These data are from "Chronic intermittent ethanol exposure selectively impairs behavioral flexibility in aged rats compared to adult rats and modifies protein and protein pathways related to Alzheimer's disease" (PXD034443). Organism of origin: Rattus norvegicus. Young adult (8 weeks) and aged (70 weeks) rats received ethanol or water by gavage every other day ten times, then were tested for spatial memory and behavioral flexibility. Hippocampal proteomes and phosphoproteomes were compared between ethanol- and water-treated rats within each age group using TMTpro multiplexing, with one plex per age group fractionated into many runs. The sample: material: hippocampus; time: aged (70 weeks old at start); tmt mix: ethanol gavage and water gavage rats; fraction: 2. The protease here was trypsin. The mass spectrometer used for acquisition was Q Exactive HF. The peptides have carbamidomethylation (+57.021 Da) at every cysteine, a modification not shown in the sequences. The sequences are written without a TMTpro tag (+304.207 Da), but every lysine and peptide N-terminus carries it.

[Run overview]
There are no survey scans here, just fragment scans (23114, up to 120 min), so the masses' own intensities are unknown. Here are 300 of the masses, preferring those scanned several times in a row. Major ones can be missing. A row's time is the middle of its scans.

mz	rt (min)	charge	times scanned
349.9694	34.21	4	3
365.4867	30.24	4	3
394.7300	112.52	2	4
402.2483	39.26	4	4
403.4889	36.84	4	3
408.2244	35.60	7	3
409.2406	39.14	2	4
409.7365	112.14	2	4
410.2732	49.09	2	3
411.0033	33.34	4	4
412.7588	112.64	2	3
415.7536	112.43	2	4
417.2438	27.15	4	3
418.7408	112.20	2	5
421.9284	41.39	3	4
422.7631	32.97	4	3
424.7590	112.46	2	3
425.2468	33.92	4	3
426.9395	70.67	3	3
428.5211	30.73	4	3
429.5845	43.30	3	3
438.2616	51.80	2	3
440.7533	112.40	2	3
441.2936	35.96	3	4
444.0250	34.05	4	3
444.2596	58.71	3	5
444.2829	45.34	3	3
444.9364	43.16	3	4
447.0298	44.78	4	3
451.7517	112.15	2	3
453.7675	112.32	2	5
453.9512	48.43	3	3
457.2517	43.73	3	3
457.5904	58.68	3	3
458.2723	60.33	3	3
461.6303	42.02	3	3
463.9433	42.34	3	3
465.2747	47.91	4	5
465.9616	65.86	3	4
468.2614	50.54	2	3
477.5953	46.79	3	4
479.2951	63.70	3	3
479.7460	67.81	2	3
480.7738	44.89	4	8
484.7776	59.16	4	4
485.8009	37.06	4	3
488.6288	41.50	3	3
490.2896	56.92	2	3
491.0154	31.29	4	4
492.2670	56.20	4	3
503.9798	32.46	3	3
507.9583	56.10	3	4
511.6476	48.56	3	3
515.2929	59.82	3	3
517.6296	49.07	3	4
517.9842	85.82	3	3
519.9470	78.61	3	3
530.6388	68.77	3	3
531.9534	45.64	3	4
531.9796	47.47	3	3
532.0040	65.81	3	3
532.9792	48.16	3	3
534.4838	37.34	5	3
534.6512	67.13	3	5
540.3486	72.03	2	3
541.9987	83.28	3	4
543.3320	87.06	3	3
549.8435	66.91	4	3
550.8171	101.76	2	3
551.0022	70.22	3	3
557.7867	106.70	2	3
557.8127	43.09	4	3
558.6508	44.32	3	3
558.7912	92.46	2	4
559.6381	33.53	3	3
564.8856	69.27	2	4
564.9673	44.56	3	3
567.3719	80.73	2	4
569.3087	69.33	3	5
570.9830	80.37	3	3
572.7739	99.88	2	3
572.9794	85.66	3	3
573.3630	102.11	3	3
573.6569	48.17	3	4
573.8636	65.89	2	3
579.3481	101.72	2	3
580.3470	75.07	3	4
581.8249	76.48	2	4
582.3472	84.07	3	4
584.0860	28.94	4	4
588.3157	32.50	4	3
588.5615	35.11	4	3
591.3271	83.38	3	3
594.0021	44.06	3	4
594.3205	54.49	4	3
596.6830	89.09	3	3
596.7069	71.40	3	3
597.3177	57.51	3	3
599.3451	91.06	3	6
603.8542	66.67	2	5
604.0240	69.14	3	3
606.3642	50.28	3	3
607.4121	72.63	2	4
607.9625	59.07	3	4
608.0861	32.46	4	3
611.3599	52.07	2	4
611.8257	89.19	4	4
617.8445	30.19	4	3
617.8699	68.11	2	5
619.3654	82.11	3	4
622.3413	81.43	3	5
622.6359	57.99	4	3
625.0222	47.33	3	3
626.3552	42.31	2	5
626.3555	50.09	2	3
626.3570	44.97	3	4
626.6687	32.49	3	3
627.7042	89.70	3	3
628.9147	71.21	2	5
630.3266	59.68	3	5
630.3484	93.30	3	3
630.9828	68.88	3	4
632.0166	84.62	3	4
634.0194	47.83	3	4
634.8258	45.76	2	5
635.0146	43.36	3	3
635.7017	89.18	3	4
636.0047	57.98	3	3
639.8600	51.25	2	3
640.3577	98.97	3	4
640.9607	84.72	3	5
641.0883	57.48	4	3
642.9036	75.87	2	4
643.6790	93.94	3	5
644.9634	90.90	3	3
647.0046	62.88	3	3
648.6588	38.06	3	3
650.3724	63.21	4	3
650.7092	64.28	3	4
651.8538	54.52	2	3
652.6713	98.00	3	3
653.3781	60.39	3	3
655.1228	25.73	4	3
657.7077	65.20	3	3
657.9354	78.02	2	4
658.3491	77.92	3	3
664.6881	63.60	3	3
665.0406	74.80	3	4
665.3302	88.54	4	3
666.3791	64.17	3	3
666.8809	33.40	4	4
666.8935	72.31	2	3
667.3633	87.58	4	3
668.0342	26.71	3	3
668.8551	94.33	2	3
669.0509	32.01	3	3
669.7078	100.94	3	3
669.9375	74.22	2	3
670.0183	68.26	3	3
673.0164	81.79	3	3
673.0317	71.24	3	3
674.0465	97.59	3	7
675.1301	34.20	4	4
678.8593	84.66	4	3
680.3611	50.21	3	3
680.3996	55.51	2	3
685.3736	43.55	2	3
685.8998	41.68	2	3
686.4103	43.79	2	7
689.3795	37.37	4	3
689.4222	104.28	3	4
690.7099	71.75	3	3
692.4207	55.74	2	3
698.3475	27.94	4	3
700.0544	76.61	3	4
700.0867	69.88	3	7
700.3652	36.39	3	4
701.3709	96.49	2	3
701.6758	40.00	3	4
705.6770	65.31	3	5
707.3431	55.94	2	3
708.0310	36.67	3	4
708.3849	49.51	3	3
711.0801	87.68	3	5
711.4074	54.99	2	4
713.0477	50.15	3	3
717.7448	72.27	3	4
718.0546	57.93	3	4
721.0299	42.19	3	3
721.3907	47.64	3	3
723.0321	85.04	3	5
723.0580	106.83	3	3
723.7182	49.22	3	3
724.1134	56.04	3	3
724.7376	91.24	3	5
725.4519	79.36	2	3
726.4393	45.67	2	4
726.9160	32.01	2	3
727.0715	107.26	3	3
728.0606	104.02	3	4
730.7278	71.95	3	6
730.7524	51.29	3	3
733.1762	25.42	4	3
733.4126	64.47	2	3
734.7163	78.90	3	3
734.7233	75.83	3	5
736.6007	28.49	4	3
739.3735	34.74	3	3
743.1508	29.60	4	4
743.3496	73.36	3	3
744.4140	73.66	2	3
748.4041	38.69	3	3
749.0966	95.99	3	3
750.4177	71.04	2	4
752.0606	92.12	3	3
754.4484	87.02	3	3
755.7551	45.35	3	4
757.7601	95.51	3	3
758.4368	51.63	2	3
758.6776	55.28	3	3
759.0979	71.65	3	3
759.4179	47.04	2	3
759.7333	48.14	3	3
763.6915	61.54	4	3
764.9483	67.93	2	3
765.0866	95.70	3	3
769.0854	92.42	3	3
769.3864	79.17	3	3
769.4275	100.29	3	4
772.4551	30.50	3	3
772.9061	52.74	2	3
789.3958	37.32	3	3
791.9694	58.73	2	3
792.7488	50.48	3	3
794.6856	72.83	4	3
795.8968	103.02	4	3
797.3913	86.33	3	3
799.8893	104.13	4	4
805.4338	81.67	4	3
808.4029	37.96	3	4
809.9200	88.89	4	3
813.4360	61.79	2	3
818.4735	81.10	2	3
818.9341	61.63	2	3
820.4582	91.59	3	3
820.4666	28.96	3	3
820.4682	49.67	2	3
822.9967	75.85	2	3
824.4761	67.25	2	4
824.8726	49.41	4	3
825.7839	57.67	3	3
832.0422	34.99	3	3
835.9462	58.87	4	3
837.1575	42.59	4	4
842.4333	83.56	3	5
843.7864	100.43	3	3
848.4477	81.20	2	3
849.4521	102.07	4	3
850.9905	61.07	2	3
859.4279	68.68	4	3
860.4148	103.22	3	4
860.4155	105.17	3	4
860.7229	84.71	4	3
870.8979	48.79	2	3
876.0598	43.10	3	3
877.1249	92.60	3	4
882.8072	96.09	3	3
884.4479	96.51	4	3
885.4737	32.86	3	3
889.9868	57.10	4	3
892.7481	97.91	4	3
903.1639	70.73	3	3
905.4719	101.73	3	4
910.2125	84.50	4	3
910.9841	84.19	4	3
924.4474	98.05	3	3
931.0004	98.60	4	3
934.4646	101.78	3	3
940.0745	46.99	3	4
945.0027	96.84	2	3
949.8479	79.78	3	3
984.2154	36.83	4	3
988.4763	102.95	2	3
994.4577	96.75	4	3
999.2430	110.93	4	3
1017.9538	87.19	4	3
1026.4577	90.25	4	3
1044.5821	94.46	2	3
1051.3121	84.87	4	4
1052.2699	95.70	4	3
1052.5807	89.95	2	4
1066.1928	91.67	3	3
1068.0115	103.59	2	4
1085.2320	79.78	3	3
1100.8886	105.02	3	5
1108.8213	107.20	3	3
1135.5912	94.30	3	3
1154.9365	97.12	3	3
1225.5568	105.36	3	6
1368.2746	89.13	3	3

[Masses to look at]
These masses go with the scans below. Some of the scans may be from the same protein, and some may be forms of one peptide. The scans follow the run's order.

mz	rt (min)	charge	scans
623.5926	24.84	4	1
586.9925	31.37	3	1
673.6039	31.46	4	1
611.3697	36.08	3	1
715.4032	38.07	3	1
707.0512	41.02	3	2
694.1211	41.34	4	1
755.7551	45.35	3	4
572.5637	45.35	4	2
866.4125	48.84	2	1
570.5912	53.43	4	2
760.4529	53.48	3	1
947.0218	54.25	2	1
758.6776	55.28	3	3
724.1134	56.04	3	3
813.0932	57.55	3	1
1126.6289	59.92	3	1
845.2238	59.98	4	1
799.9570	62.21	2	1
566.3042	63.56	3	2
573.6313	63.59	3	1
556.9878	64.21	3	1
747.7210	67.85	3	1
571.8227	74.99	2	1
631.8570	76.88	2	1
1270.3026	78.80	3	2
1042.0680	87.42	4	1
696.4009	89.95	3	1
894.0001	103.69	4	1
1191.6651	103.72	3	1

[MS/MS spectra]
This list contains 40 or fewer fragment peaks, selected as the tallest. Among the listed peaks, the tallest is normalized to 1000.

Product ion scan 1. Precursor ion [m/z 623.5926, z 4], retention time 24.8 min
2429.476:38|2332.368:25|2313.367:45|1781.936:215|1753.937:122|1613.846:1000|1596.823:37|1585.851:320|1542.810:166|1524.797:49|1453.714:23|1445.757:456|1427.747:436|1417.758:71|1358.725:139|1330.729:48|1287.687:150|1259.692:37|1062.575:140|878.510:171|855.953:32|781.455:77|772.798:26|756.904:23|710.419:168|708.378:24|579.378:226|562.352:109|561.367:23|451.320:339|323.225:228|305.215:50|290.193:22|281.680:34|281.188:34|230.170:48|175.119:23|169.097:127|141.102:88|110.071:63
Top candidate: HETRPHPQASPAPAMQK (0.99)
Assigned peaks:
1613.85 → b12
1445.76 → b10
1427.75 → b10-H2O
451.32 → y1
1585.85 → a12
579.38 → y2
1781.94 → b14
878.51 → y5
710.42 → y3
1542.81 → b11
1287.69 → b8
1062.58 → b6
1358.73 → b9
169.10 → int PA
1753.94 → a14
562.35 → y2-NH3
141.10 → int PA-CO
781.46 → y4
1417.76 → a10
110.07 → imm(H)
305.22 → whole tag
1524.80 → b11-H2O
1330.73 → a9
1596.82 → b12-NH3
1259.69 → a8
281.68 → y2-NH3²⁺
855.95 → b13²⁺
561.37 → y2-H2O
290.19 → y2²⁺

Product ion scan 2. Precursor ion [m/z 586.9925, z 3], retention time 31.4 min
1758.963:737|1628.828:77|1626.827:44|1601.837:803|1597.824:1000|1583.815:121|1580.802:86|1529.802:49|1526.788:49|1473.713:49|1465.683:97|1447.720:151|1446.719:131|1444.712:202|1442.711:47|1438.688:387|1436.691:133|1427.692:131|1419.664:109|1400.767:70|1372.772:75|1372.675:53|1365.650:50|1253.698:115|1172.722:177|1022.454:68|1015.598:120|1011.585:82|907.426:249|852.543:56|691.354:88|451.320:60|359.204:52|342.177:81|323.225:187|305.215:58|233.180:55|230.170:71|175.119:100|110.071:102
Top candidate: KDSEQGFPSR (0.90)
Assigned peaks:
1758.96 → p
907.43 → y8
1253.70 → b6
175.12 → y1
691.35 → y6
342.18 → y3-NH3
1372.77 → a7
1400.77 → b7
1022.45 → y9
305.22 → whole tag
852.54 → b2
359.20 → y3

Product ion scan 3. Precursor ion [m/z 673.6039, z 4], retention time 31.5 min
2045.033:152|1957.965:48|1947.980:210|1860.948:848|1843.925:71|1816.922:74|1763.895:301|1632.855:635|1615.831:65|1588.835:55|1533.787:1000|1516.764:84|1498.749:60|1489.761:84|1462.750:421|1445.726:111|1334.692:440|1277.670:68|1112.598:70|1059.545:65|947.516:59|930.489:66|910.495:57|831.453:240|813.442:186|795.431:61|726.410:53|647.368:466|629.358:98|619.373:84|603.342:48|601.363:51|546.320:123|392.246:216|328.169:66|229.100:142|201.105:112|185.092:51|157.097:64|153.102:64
Top candidate: SPGTPSPMVAQGTQTPHRPSTPR (0.99)
Assigned peaks:
1533.79 → y14
1860.95 → y17
1632.86 → y15
647.37 → b4
1334.69 → y12
1462.75 → y13
1763.90 → y16
831.45 → b6
392.25 → b1
1947.98 → y18
813.44 → b6-H2O
2045.03 → y19
229.10 → int PM
546.32 → b3
201.11 → int PM-CO
1445.73 → y13-NH3
629.36 → b4-H2O
1516.76 → y14-NH3
619.37 → a4
1843.93 → y17-NH3
1277.67 → y11
930.49 → y8-NH3
328.17 → int PMV
1615.83 → y15-NH3
1059.55 → b8
157.10 → int PS-CO
1498.75 → b13-NH3
947.52 → y8
910.50 → b7-H2O
726.41 → b5-H2O
185.09 → int PS

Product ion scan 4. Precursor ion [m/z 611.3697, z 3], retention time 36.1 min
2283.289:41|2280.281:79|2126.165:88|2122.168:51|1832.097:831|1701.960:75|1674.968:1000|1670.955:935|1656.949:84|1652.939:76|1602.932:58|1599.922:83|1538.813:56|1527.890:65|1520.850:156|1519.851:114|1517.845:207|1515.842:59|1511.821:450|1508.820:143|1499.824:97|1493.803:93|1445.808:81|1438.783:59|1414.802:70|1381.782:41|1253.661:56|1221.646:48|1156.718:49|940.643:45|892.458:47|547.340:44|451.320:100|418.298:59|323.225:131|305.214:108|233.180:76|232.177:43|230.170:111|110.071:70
Top candidate: LEESEGKK (0.70); alternatively IEEESGKK (0.20)
Assigned peaks (best match):
1832.10 → p
305.21 → whole tag
451.32 → y1
1414.80 → y7
418.30 → b1
1156.72 → y5
892.46 → b5
940.64 → y3
547.34 → b2
1381.78 → b7

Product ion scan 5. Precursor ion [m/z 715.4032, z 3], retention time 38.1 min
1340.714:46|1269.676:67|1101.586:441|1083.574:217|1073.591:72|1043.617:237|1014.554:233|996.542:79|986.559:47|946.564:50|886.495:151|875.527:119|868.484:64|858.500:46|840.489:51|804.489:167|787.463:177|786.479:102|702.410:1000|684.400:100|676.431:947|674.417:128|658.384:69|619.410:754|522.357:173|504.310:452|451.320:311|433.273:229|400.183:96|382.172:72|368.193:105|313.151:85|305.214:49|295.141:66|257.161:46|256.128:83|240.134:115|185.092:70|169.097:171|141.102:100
Top candidate: QAPTPSQSPAAQGPAK (0.99)
Assigned peaks:
702.41 → b4
676.43 → y4
619.41 → y3
504.31 → b2
1101.59 → b8
451.32 → y1
1043.62 → y8
1014.55 → b7
433.27 → b1
1083.57 → b8-H2O
787.46 → y5-NH3
522.36 → y2
169.10 → int AP
804.49 → y5
886.50 → b6
674.42 → a4
875.53 → y6
240.13 → int PAA
368.19 → int PAAQ
141.10 → int AP-CO
684.40 → b4-H2O
400.18 → int PSQS
313.15 → int PSQ
256.13 → int SPA
996.54 → b7-H2O
1073.59 → a8
185.09 → int PS
1269.68 → b10
295.14 → int PSQ-H2O
868.48 → b6-H2O
946.56 → y7
305.21 → whole tag
986.56 → a7
1340.71 → b11
858.50 → y6-NH3

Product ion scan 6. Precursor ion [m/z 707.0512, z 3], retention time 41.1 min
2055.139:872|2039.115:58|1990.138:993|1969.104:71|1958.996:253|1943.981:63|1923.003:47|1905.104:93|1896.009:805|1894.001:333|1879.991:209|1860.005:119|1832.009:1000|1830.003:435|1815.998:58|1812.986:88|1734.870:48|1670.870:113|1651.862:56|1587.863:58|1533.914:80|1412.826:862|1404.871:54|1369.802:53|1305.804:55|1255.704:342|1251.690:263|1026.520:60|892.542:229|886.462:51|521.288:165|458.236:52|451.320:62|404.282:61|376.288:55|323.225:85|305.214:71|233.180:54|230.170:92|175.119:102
Top candidate: VKEGM[+15.9949]SIVEAM[+15.9949]ER (0.90)
Assigned peaks:
175.12 → y1
1533.91 → b9-CH4SO
305.21 → whole tag
404.28 → b1
1816.00 → b11
1651.86 → y12-CH4SO
376.29 → a1
1305.80 → b7-CH4SO
1404.87 → b8-CH4SO
1369.80 → b7
458.24 → y4-CH4SO
886.46 → y8-CH4SO

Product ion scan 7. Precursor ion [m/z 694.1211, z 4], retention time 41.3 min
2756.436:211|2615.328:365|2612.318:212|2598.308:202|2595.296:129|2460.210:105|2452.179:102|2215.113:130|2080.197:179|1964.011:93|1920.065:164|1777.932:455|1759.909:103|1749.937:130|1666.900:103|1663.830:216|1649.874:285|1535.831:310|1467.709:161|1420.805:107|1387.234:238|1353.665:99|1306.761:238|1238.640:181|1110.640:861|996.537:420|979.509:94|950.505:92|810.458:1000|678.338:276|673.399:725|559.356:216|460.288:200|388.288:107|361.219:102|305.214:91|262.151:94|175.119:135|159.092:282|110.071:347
Top candidate: GNSDKPVNDNQWHNVVVSR (0.99)
Assigned peaks:
810.46 → y7
1110.64 → b5
673.40 → y6
1777.93 → b11
996.54 → y8
110.07 → imm(H)
1535.83 → b9
1649.87 → b10
159.09 → imm(W)
678.34 → b4
1387.23 → p²⁺
1306.76 → b7
559.36 → y5
1663.83 → y14
460.29 → y4
1238.64 → y10
1467.71 → y12
175.12 → y1
1749.94 → a11
2215.11 → b14
1420.81 → b8
1759.91 → b11-H2O
361.22 → y3
1353.67 → y11
979.51 → y8-NH3
262.15 → y2
1964.01 → b12
305.21 → whole tag

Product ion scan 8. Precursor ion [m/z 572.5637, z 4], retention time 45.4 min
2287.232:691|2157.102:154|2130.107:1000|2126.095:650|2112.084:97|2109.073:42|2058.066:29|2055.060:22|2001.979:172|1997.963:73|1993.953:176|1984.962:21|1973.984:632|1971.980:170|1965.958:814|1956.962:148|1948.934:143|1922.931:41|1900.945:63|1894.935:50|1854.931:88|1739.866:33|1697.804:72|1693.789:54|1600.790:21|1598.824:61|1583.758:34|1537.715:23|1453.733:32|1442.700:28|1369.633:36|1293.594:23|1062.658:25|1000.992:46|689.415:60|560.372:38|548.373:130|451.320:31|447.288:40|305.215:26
Top candidate: AALEQPCEGSLTRPK with a sodium ion in place of a proton (+21.982 Da) (unlocalised) (0.40)
Assigned peaks:
2287.23 → p
548.37 → y2
1598.82 → y11
689.42 → b4
447.29 → b2
560.37 → b3
1369.63 → b10
1583.76 → b12
1739.87 → b13
1453.73 → y10-NH3
451.32 → y1
305.22 → whole tag
1062.66 → y7

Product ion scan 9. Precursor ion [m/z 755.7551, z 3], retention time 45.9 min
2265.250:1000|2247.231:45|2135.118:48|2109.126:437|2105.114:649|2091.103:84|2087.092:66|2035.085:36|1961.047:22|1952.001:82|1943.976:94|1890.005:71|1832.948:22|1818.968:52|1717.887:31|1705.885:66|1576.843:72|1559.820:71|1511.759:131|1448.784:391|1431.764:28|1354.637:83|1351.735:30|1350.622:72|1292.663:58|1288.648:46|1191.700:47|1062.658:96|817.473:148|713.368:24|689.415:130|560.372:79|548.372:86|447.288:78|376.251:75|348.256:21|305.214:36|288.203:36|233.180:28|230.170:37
Top candidate: AALEQPCEGSLTRPK (0.99)
Assigned peaks:
2265.25 → p
1448.78 → y10
817.47 → b5
689.42 → b4
1062.66 → y7
548.37 → y2
560.37 → b3
447.29 → b2
376.25 → b1
1576.84 → y11
1559.82 → y11-NH3
1890.01 → y14
1705.89 → y12
1818.97 → y13
1191.70 → y8
305.21 → whole tag
1717.89 → b13
1351.74 → y9
1431.76 → y10-NH3
348.26 → a1

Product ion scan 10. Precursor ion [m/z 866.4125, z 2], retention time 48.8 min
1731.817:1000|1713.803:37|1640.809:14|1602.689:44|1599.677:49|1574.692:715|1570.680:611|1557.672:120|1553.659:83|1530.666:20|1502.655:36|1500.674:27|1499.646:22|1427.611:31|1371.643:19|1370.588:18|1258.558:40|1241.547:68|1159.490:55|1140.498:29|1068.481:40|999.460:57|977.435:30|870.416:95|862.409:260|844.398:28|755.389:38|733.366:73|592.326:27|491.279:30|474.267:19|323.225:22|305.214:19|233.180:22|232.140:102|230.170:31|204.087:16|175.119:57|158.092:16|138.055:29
Top candidate: GETYDECVLEGR (0.99)
Assigned peaks:
1731.82 → p
862.41 → y7
232.14 → y2
870.42 → b5
733.37 → y6
1241.55 → y10
175.12 → y1
999.46 → b6
1159.49 → b7
1258.56 → b8
755.39 → b4
491.28 → b2
977.44 → y8
1140.50 → y9
844.40 → y7-H2O
1500.67 → b10
592.33 → b3
305.21 → whole tag
474.27 → y4
1371.64 → b9
1370.59 → y11
158.09 → y1-NH3

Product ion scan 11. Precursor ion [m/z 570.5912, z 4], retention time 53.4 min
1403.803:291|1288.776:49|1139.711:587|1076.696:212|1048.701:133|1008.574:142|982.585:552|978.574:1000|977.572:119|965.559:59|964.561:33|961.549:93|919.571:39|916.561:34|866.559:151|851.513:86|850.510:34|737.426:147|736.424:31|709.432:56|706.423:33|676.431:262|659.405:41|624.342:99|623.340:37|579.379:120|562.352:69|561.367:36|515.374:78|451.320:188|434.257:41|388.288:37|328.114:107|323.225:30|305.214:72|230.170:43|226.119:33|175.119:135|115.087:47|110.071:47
Top candidate: EKPLPDDISPQK (0.99)
Assigned peaks:
1403.80 → b7
676.43 → y3
1076.70 → b4
451.32 → y1
866.56 → b2
1048.70 → a4
579.38 → y2
328.11 → int PDD
305.21 → whole tag
562.35 → y2-NH3
1288.78 → b6
659.41 → y3-NH3
434.26 → b1
561.37 → y2-H2O

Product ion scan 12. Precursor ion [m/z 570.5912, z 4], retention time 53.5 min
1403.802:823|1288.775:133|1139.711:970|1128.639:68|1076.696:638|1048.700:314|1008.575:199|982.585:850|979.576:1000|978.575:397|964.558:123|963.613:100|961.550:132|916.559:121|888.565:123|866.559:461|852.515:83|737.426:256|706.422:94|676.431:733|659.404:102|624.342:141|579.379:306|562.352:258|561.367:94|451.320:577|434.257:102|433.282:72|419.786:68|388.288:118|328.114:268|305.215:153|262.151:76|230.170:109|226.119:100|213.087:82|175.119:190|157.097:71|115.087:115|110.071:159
Same precursor as scan 11 and at about the same time. Recurring here: that scan's b1, b2, b4, b6, b7, y1, y2 and y3.
Top candidate: EKPLPDDISPQK (0.99)
Assigned peaks:
1403.80 → b7
676.43 → y3
1076.70 → b4
451.32 → y1
866.56 → b2
1048.70 → a4
579.38 → y2
328.11 → int PDD
562.35 → y2-NH3
305.22 → whole tag
1288.78 → b6
659.40 → y3-NH3
434.26 → b1
963.61 → b3
561.37 → y2-H2O

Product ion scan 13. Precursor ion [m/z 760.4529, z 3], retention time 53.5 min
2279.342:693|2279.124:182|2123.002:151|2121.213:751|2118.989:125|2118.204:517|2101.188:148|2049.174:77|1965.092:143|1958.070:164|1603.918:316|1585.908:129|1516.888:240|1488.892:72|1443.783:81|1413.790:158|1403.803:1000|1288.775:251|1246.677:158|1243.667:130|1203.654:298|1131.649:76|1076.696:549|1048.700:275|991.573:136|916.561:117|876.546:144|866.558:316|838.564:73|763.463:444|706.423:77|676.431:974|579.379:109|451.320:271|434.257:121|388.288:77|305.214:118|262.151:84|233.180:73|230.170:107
The same neutral mass as scan 11, in a different charge state and at about the same time. Recurring here: scan 11's b1, b2, b4, b6, b7, y1, y2 and y3.
Top candidate: EKPLPDDISPQK (0.99)
Assigned peaks:
1403.80 → b7
676.43 → y3
2279.34 → p
1076.70 → b4
763.46 → y4
1603.92 → b9
866.56 → b2
1203.65 → y8
1048.70 → a4
451.32 → y1
1288.78 → b6
1516.89 → b8
1413.79 → y10
876.55 → y5
991.57 → y6
1585.91 → b9-H2O
434.26 → b1
305.21 → whole tag
579.38 → y2
838.56 → a2
1488.89 → a8

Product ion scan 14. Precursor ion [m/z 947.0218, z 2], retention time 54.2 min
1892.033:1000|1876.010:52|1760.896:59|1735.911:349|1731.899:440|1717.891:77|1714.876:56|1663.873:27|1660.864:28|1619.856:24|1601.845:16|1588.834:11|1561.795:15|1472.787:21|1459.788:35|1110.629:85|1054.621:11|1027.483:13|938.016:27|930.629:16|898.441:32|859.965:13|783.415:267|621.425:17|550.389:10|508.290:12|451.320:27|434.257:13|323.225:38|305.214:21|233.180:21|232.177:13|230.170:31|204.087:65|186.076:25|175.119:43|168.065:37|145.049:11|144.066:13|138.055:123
Top candidate: EKEDGAFSFVR (0.99)
Assigned peaks:
783.42 → y7
1110.63 → b4
175.12 → y1
1459.79 → y10
898.44 → y8
938.02 → p-H2O²⁺
1619.86 → b9
305.21 → whole tag
1472.79 → b8
1601.85 → b9-H2O
859.97 → b10²⁺
434.26 → b1
1027.48 → y9
508.29 → y4

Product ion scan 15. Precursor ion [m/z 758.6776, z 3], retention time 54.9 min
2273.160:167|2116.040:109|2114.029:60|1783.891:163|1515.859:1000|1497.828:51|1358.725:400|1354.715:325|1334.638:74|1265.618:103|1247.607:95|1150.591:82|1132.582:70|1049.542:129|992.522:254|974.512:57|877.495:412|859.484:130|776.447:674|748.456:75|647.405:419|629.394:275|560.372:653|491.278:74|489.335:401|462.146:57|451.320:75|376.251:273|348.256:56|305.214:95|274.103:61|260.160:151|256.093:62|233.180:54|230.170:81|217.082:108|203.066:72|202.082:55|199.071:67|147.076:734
Top candidate: unknown

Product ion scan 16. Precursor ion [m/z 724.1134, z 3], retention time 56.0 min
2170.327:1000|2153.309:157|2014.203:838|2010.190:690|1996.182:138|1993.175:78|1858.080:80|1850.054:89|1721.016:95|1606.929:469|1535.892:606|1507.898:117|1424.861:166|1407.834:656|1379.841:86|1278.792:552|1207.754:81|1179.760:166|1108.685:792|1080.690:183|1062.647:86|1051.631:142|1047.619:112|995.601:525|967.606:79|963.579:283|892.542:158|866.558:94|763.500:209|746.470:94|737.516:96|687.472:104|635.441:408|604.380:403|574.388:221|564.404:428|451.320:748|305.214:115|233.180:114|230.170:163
Top candidate: KEELVAEQALK (0.55); alternatively KEELVAEQAIK (0.40)
Assigned peaks (best match):
2170.33 → p
1108.69 → b4
451.32 → y1
1407.83 → b7
1535.89 → b8
1278.79 → b6
995.60 → b3
1606.93 → b9
564.40 → y2
635.44 → y3
604.38 → b5²⁺
963.58 → y6
763.50 → y4
1080.69 → a4
1179.76 → a5
892.54 → y5
1507.90 → a8
305.21 → whole tag
737.52 → b1
866.56 → b2
746.47 → y4-NH3
1379.84 → a7
1062.65 → y7
1207.75 → b5
967.61 → a3

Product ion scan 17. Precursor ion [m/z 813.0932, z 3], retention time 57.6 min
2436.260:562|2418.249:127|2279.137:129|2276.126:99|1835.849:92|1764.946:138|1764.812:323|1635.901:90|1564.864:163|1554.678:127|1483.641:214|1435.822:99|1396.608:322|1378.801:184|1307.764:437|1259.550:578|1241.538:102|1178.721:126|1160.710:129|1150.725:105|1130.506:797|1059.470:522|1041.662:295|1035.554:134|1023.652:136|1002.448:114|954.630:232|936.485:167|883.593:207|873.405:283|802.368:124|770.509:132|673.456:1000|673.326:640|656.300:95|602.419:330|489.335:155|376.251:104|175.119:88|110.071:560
Top candidate: ALLAPLASHEAGEAEPGSQER (0.99)
Assigned peaks:
673.46 → b4
1130.51 → y11
673.33 → y6
1259.55 → y12
110.07 → imm(H)
1059.47 → y10
1307.76 → b10
602.42 → b3
1764.81 → y17
1396.61 → y13
1041.66 → b8
873.41 → y8
954.63 → b7
1483.64 → y14
883.59 → b6
1378.80 → b11
1564.86 → b13
489.34 → b2
1764.95 → b15
1023.65 → b8-H2O
770.51 → b5
1160.71 → b9-H2O
1554.68 → y15
1178.72 → b9
802.37 → y7
1002.45 → y9
1150.73 → a9
376.25 → b1
1241.54 → y12-H2O
1435.82 → b12
656.30 → y6-NH3
1835.85 → y18
1635.90 → b14
175.12 → y1

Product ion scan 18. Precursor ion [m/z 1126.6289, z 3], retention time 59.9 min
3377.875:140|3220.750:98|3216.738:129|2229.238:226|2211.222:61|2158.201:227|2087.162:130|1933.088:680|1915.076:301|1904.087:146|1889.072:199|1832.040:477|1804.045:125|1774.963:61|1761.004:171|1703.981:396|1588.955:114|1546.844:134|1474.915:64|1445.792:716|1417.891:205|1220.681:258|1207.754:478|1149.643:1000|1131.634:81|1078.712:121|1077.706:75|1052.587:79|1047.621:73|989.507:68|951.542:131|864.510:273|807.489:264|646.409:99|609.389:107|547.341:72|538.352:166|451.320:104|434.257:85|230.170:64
Top candidate: ELVKEPLGNDGATPGAAPTSGPTASK (0.99)
Assigned peaks:
1149.64 → y9
1445.79 → y13
1933.09 → b13
1207.75 → b5
1832.04 → b12
1703.98 → b10
1915.08 → b13-H2O
864.51 → y6
807.49 → y5
1220.68 → y10
2158.20 → b16
2229.24 → b17
1417.89 → b7
1761.00 → b11
538.35 → y2
3377.88 → p
1546.84 → y14
951.54 → y7
2087.16 → b15
1804.05 → a12
1078.71 → b4
1588.96 → b9
609.39 → y3
451.32 → y1
646.41 → b3
434.26 → b1
1131.63 → y9-H2O
1052.59 → y8
547.34 → b2
1474.92 → b8
2211.22 → b17-H2O

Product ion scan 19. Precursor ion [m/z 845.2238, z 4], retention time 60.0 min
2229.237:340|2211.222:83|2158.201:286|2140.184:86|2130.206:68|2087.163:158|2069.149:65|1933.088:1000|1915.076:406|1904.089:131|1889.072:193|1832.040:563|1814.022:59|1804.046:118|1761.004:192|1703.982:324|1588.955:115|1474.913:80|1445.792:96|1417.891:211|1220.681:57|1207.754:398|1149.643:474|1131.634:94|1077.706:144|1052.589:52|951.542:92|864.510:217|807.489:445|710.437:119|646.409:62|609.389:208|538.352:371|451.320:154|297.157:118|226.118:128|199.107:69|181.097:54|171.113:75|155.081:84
The same neutral mass as scan 18, at another charge and at about the same time. Shared peaks include that scan's y3, y5, y6, y7, y8, y9, y10 and y13.
Top candidate: ELVKEPLGNDGATPGAAPTSGPTASK (0.99)
Assigned peaks:
1933.09 → b13
1832.04 → b12
1149.64 → y9
807.49 → y5
1915.08 → b13-H2O
1207.75 → b5
538.35 → y2
2229.24 → b17
1703.98 → b10
2158.20 → b16
864.51 → y6
1417.89 → b7
609.39 → y3
1761.00 → b11
2087.16 → b15
451.32 → y1
226.12 → int PGA
710.44 → y4
297.16 → int PGAA
1804.05 → a12
1588.96 → b9
1445.79 → y13
1131.63 → y9-H2O
951.54 → y7
2140.18 → b16-H2O
155.08 → int PG
2211.22 → b17-H2O
1474.91 → b8
171.11 → int LG
199.11 → int TP
2130.21 → a16
2069.15 → b15-H2O
646.41 → b3
1814.02 → b12-H2O
1220.68 → y10
181.10 → int TP-H2O
1052.59 → y8

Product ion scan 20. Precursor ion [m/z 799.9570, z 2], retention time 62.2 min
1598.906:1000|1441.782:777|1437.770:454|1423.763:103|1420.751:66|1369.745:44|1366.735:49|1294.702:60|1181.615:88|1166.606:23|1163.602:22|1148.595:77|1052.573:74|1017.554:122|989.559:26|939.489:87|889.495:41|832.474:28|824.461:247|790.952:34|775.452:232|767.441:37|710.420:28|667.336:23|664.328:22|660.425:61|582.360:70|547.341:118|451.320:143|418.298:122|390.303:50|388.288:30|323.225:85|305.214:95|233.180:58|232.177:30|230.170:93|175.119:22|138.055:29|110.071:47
Top candidate: LELDGGQMK (0.99)
Assigned peaks:
1598.91 → p
824.46 → y5
775.45 → b4
451.32 → y1
418.30 → b1
1017.55 → b7
547.34 → b2
305.21 → whole tag
1181.62 → y8
939.49 → y6
1148.60 → b8
1052.57 → y7
582.36 → y2
660.43 → b3
390.30 → a1
889.50 → b6
767.44 → y4
790.95 → p-H2O²⁺
832.47 → b5
710.42 → y3
989.56 → a7
1163.60 → y8-H2O

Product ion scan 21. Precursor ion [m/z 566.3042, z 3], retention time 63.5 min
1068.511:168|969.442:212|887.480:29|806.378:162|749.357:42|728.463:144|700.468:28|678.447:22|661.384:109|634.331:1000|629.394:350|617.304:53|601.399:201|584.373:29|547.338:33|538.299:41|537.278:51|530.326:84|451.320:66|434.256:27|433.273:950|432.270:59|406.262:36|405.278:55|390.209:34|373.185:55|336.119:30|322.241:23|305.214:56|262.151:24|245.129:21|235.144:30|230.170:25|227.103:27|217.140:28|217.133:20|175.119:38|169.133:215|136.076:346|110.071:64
Top candidate: QPVVYGDPFQSR (0.99)
Assigned peaks:
634.33 → y5
433.27 → b1
629.39 → b3
136.08 → imm(Y)
969.44 → y8
601.40 → a3
1068.51 → y9
806.38 → y7
728.46 → b4
530.33 → b2
305.21 → whole tag
405.28 → a1
373.19 → y3-NH3
617.30 → y5-NH3
537.28 → y4
749.36 → y6
175.12 → y1
390.21 → y3
336.12 → int YGD
700.47 → a4
262.15 → y2
245.13 → int PF
217.13 → int PF-CO

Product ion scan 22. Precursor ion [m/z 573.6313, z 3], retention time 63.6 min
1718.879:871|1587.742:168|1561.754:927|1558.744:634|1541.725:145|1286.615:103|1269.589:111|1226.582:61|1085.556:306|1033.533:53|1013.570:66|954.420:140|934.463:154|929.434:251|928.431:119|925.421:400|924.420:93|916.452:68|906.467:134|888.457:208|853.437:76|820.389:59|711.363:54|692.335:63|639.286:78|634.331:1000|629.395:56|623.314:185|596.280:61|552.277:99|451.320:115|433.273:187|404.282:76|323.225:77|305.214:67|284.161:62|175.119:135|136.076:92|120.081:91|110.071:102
Top candidate: QPVVYGDPFQSR with a sodium ion in place of a proton (+21.982 Da) (unlocalised) (0.40)
Assigned peaks:
634.33 → y5
1718.88 → p
1085.56 → b7
433.27 → b1
175.12 → y1
1269.59 → y11-NH3
1286.62 → y11
136.08 → imm(Y)
120.08 → imm(F)
305.21 → whole tag
629.40 → b3

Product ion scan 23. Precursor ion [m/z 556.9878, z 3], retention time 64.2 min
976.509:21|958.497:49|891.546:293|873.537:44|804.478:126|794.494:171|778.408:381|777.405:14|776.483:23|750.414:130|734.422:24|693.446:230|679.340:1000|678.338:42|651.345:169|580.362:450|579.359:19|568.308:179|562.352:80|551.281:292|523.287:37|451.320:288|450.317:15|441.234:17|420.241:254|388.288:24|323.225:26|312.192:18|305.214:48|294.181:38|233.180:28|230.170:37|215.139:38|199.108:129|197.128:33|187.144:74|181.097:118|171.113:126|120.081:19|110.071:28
Top candidate: DMQVPTIEK (0.99)
Assigned peaks:
679.34 → b3
580.36 → y2
778.41 → b4
891.55 → y5
551.28 → b2
451.32 → y1
420.24 → b1
693.45 → y3
794.49 → y4
651.35 → a3
750.41 → a4
199.11 → int PT
171.11 → int PT-CO
181.10 → int PT-H2O
562.35 → y2-H2O
187.14 → int TI-CO
958.50 → b6-H2O
305.21 → whole tag
873.54 → y5-H2O
294.18 → int PTI-H2O
215.14 → int TI
523.29 → a2
197.13 → int VP
776.48 → y4-H2O
976.51 → b6
312.19 → int PTI
441.23 → int PTIE

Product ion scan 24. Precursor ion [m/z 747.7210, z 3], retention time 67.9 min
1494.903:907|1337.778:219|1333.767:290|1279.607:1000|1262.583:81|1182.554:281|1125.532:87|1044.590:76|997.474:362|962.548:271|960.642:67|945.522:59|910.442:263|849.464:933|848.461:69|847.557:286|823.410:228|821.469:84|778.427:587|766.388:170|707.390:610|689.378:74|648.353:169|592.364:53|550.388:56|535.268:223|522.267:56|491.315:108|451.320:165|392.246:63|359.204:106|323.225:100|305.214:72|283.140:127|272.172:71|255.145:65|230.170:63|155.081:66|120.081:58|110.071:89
Top candidate: SVTDAALPGQSSGPFYSPR (0.99)
Assigned peaks:
1279.61 → y12
849.46 → b6
707.39 → b4
778.43 → b5
997.47 → y9
1182.55 → y11
962.55 → b7
910.44 → y8
823.41 → y7
766.39 → y6
283.14 → int PGQ
491.32 → b2
359.20 → y3
1125.53 → y10
821.47 → a6
1262.58 → y12-NH3
689.38 → b4-H2O
305.21 → whole tag
272.17 → y2
155.08 → int PG
255.15 → y2-NH3
392.25 → b1
120.08 → imm(F)
522.27 → y4
592.36 → b3

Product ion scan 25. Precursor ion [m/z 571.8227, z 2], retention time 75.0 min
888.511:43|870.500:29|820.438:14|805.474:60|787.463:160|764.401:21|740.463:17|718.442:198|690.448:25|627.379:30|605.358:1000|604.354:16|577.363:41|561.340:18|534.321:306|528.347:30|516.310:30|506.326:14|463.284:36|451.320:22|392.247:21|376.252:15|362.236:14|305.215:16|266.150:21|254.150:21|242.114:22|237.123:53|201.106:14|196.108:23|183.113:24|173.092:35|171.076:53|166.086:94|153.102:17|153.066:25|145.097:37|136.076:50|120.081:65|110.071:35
Top candidate: GTAALSTAF (0.99)
Assigned peaks:
605.36 → b4
534.32 → b3
718.44 → b5
787.46 → b6-H2O
166.09 → y1
120.08 → imm(F)
805.47 → b6
237.12 → y2
888.51 → b7-H2O
577.36 → a4
145.10 → int TA-CO
463.28 → b2
173.09 → int TA
516.31 → b3-H2O
690.45 → a5
305.22 → whole tag
506.33 → a3
362.24 → b1

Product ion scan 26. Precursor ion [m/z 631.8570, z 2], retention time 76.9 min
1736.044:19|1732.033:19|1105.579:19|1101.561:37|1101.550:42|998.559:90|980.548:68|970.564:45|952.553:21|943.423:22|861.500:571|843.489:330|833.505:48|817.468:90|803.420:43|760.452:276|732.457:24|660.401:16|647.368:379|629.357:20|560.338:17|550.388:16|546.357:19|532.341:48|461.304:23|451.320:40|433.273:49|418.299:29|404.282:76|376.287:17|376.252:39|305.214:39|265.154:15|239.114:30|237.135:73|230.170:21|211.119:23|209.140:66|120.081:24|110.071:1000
Top candidate: VGADLTHVF (0.99)
Assigned peaks:
110.07 → imm(H)
861.50 → b6
647.37 → b4
843.49 → b6-H2O
760.45 → b5
998.56 → b7
404.28 → b1
237.14 → int HV
980.55 → b7-H2O
209.14 → int HV-CO
833.51 → a6
532.34 → b3
970.56 → a7
305.21 → whole tag
239.11 → int TH
732.46 → a5
120.08 → imm(F)
211.12 → int TH-CO
461.30 → b2
629.36 → b4-H2O
376.29 → a1
265.15 → y2

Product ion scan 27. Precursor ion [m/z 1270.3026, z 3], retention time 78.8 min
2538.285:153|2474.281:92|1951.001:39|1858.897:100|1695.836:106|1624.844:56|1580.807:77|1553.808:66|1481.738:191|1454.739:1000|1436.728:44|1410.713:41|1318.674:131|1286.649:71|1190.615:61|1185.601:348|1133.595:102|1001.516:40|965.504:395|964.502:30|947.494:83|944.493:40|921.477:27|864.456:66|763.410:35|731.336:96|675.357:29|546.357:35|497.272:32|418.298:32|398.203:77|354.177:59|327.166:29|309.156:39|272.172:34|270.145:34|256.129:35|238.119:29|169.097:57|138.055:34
Top candidate: LQGCTTPAGQYVDYPASAAVPATPSGPTAFQQPR (0.99)
Assigned peaks:
1454.74 → y14
965.50 → b6
1185.60 → y11
1481.74 → b11
1318.67 → b10
1695.84 → b13
1133.60 → b8
1858.90 → b14
947.49 → b6-H2O
1580.81 → b12
398.20 → int PASAA
1286.65 → y12
864.46 → b5
1553.81 → y15
1190.62 → b9
354.18 → int QQP
169.10 → int PA
1624.84 → y16
1436.73 → y14-H2O
1001.52 → y9
944.49 → y8
1951.00 → y20
546.36 → b2
256.13 → int PAS
763.41 → b4
272.17 → y2
270.15 → int TPA
497.27 → int PASAAV
418.30 → b1
327.17 → int TPAG
238.12 → int PAS-H2O
675.36 → y5

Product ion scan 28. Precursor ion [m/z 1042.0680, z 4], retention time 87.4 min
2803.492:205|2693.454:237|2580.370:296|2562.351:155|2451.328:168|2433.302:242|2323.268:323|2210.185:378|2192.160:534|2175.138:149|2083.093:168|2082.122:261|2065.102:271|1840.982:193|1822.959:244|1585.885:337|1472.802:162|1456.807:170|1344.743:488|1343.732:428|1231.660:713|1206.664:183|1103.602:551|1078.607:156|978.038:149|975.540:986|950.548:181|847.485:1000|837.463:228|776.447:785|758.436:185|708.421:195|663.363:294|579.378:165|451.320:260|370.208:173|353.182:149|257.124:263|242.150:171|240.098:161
Top candidate: QETLAQQQLQLEQIQQLQQQLHQQLEEQK (0.99)
Assigned peaks:
847.49 → b5
975.54 → b6
776.45 → b4
1231.66 → b8
1103.60 → b7
2192.16 → y15-H2O
1344.74 → b9
1343.73 → y8
2210.19 → y15
1585.89 → b11
2323.27 → y16
2580.37 → y18
663.36 → b3
2065.10 → y14-NH3
257.12 → int QQ
2082.12 → y14
451.32 → y1
1822.96 → y12-H2O
2433.30 → y17-H2O
2693.45 → y19
837.46 → y4
2803.49 → y20-H2O
708.42 → y3
1840.98 → y12
758.44 → b4-H2O
1206.66 → y7
950.55 → y5
370.21 → int QQL
242.15 → int QL
1456.81 → y9
2451.33 → y17
579.38 → y2
1472.80 → b10
1078.61 → y6
2562.35 → y18-H2O

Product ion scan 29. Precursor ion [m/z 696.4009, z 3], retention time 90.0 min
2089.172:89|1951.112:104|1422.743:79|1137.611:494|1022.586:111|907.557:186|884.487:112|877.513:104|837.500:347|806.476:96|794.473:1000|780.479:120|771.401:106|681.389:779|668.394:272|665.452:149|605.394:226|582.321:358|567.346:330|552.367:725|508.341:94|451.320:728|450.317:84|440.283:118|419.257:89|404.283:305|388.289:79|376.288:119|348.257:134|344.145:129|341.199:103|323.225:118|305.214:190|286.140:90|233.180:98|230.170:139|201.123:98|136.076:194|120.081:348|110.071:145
Top candidate: NYVLIDDIGDITK (0.99)
Assigned peaks:
794.47 → b4
681.39 → b3
451.32 → y1
552.37 → y2
1137.61 → b7
582.32 → b2
837.50 → y5
136.08 → imm(Y)
305.21 → whole tag
907.56 → b5
665.45 → y3
344.15 → int IDD
780.48 → y4
1022.59 → b6
286.14 → int DIG
419.26 → b1
1422.74 → b10

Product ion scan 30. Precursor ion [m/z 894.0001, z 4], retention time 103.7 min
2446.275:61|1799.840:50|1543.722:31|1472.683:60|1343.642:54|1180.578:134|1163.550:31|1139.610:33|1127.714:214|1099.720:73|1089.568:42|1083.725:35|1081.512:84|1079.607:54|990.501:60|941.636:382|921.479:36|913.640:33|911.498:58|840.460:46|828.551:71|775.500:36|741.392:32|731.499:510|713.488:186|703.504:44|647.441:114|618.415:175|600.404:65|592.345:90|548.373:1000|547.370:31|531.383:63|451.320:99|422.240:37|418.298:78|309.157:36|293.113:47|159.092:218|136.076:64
Top candidate: ILSIPIWPPNLGISQNCVYEAQQVPK (0.90)
Assigned peaks:
548.37 → y2
731.50 → b4
941.64 → b6
159.09 → imm(W)
1127.71 → b7
713.49 → b4-H2O
618.42 → b3
647.44 → y3
451.32 → y1
592.35 → int PPNLGI
418.30 → b1
1099.72 → a7
828.55 → b5
600.40 → b3-H2O
136.08 → imm(Y)
531.38 → b2
2446.28 → y19
293.11 → int YE
703.50 → a4
422.24 → int PPNL
309.16 → int PPN
775.50 → y4
913.64 → a6

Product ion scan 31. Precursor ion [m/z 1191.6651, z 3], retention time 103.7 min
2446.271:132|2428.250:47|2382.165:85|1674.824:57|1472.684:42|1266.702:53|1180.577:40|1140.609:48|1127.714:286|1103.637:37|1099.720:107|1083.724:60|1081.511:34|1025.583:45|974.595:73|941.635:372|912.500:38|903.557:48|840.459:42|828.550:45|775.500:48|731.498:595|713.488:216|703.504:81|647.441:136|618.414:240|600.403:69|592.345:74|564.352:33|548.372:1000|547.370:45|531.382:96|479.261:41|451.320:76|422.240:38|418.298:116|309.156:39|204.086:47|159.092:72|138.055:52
Same neutral mass as scan 30, at another charge and at about the same time. The peaks in common include scan 30's b5, b6, b7, y1, y2, y3, y4 and y19.
Top candidate: ILSIPIWPPNLGISQNCVYEAQQVPK (0.99)
Assigned peaks:
548.37 → y2
731.50 → b4
941.64 → b6
1127.71 → b7
618.41 → b3
713.49 → b4-H2O
647.44 → y3
2446.27 → y19
418.30 → b1
1099.72 → a7
531.38 → b2
703.50 → a4
451.32 → y1
592.35 → int PPNLGI
974.60 → y6
159.09 → imm(W)
600.40 → b3-H2O
1266.70 → y8
775.50 → y4
903.56 → y5
2428.25 → y19-H2O
828.55 → b5
479.26 → int PPNLG
309.16 → int PPN
422.24 → int PPNL
1103.64 → y7

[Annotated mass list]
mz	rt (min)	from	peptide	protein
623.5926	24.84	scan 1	HETRPHPQASPAPAMQK	Bsn
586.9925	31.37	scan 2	KDSEQGFPSR	Pclo
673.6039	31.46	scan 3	SPGTPSPMVAQGTQTPHRPSTPR	a variant or close relative of Bsn
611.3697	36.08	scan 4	LEESEGKK (uncertain)	Pclo, if the peptide is right
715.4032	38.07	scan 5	QAPTPSQSPAAQGPAK	Pclo
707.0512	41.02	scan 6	VKEGM[+15.9949]SIVEAM[+15.9949]ER	Ppia
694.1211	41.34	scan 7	GNSDKPVNDNQWHNVVVSR	Nrxn2
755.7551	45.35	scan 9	AALEQPCEGSLTRPK	Cplx2
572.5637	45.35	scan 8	AALEQPCEGSLTRPK + a sodium ion in place of a proton (+21.982 Da) (site open) (only a guess)	Cplx2, if the peptide is right
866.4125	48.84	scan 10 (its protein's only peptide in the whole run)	GETYDECVLEGR	Igf2r (rests on one peptide)
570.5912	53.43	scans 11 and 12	EKPLPDDISPQK	Pclo
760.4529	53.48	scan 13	EKPLPDDISPQK	Pclo
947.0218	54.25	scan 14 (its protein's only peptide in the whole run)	EKEDGAFSFVR	Snx17 (rests on one peptide)
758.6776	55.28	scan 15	not assigned	-
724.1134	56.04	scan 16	KEELVAEQALK (I or L uncertain)	Bzw2 (or a close relative)
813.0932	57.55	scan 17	ALLAPLASHEAGEAEPGSQER	Klc2
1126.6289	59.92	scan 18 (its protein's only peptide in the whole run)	ELVKEPLGNDGATPGAAPTSGPTASK	Vps11 (rests on one peptide)
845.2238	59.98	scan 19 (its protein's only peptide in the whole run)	ELVKEPLGNDGATPGAAPTSGPTASK	Vps11 (rests on one peptide)
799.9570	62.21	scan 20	LELDGGQMK	Nrxn2
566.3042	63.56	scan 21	QPVVYGDPFQSR	Bsn
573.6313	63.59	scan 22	QPVVYGDPFQSR, carrying a sodium ion in place of a proton (+21.982 Da) at an undetermined site (only a guess)	Bsn, if the peptide is right
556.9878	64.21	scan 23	DMQVPTIEK	Pclo
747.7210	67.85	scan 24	SVTDAALPGQSSGPFYSPR	Bsn
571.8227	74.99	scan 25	GTAALSTAF	a variant or close relative of Pclo
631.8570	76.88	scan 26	VGADLTHVF	Naxd
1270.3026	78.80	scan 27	LQGCTTPAGQYVDYPASAAVPATPSGPTAFQQPR	Bsn
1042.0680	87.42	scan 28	QETLAQQQLQLEQIQQLQQQLHQQLEEQK	Pclo
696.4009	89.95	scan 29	NYVLIDDIGDITK	Pclo
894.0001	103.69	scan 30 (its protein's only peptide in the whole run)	ILSIPIWPPNLGISQNCVYEAQQVPK	Angel2 (rests on one peptide)
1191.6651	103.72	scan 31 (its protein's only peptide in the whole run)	ILSIPIWPPNLGISQNCVYEAQQVPK	Angel2 (rests on one peptide)

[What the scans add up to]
- Scans 1, 3, 21, 24 and 27: 5 peptides of Protein bassoon (Bsn, O88778) or of its close relatives. Scan 22 may belong here too.
- Scans 2, 5, 11, 12, 13, 23, 25, 28 and 29: 7 peptides of Protein piccolo (Pclo, Q9JKS6) or of its close relatives. Scan 4 may belong here too.
- Scans 7 and 20: 2 peptides of Neurexin-2 (Nrxn2, Q63374). These scans cover residues 783-791 and 993-1011 of its 1715 residues.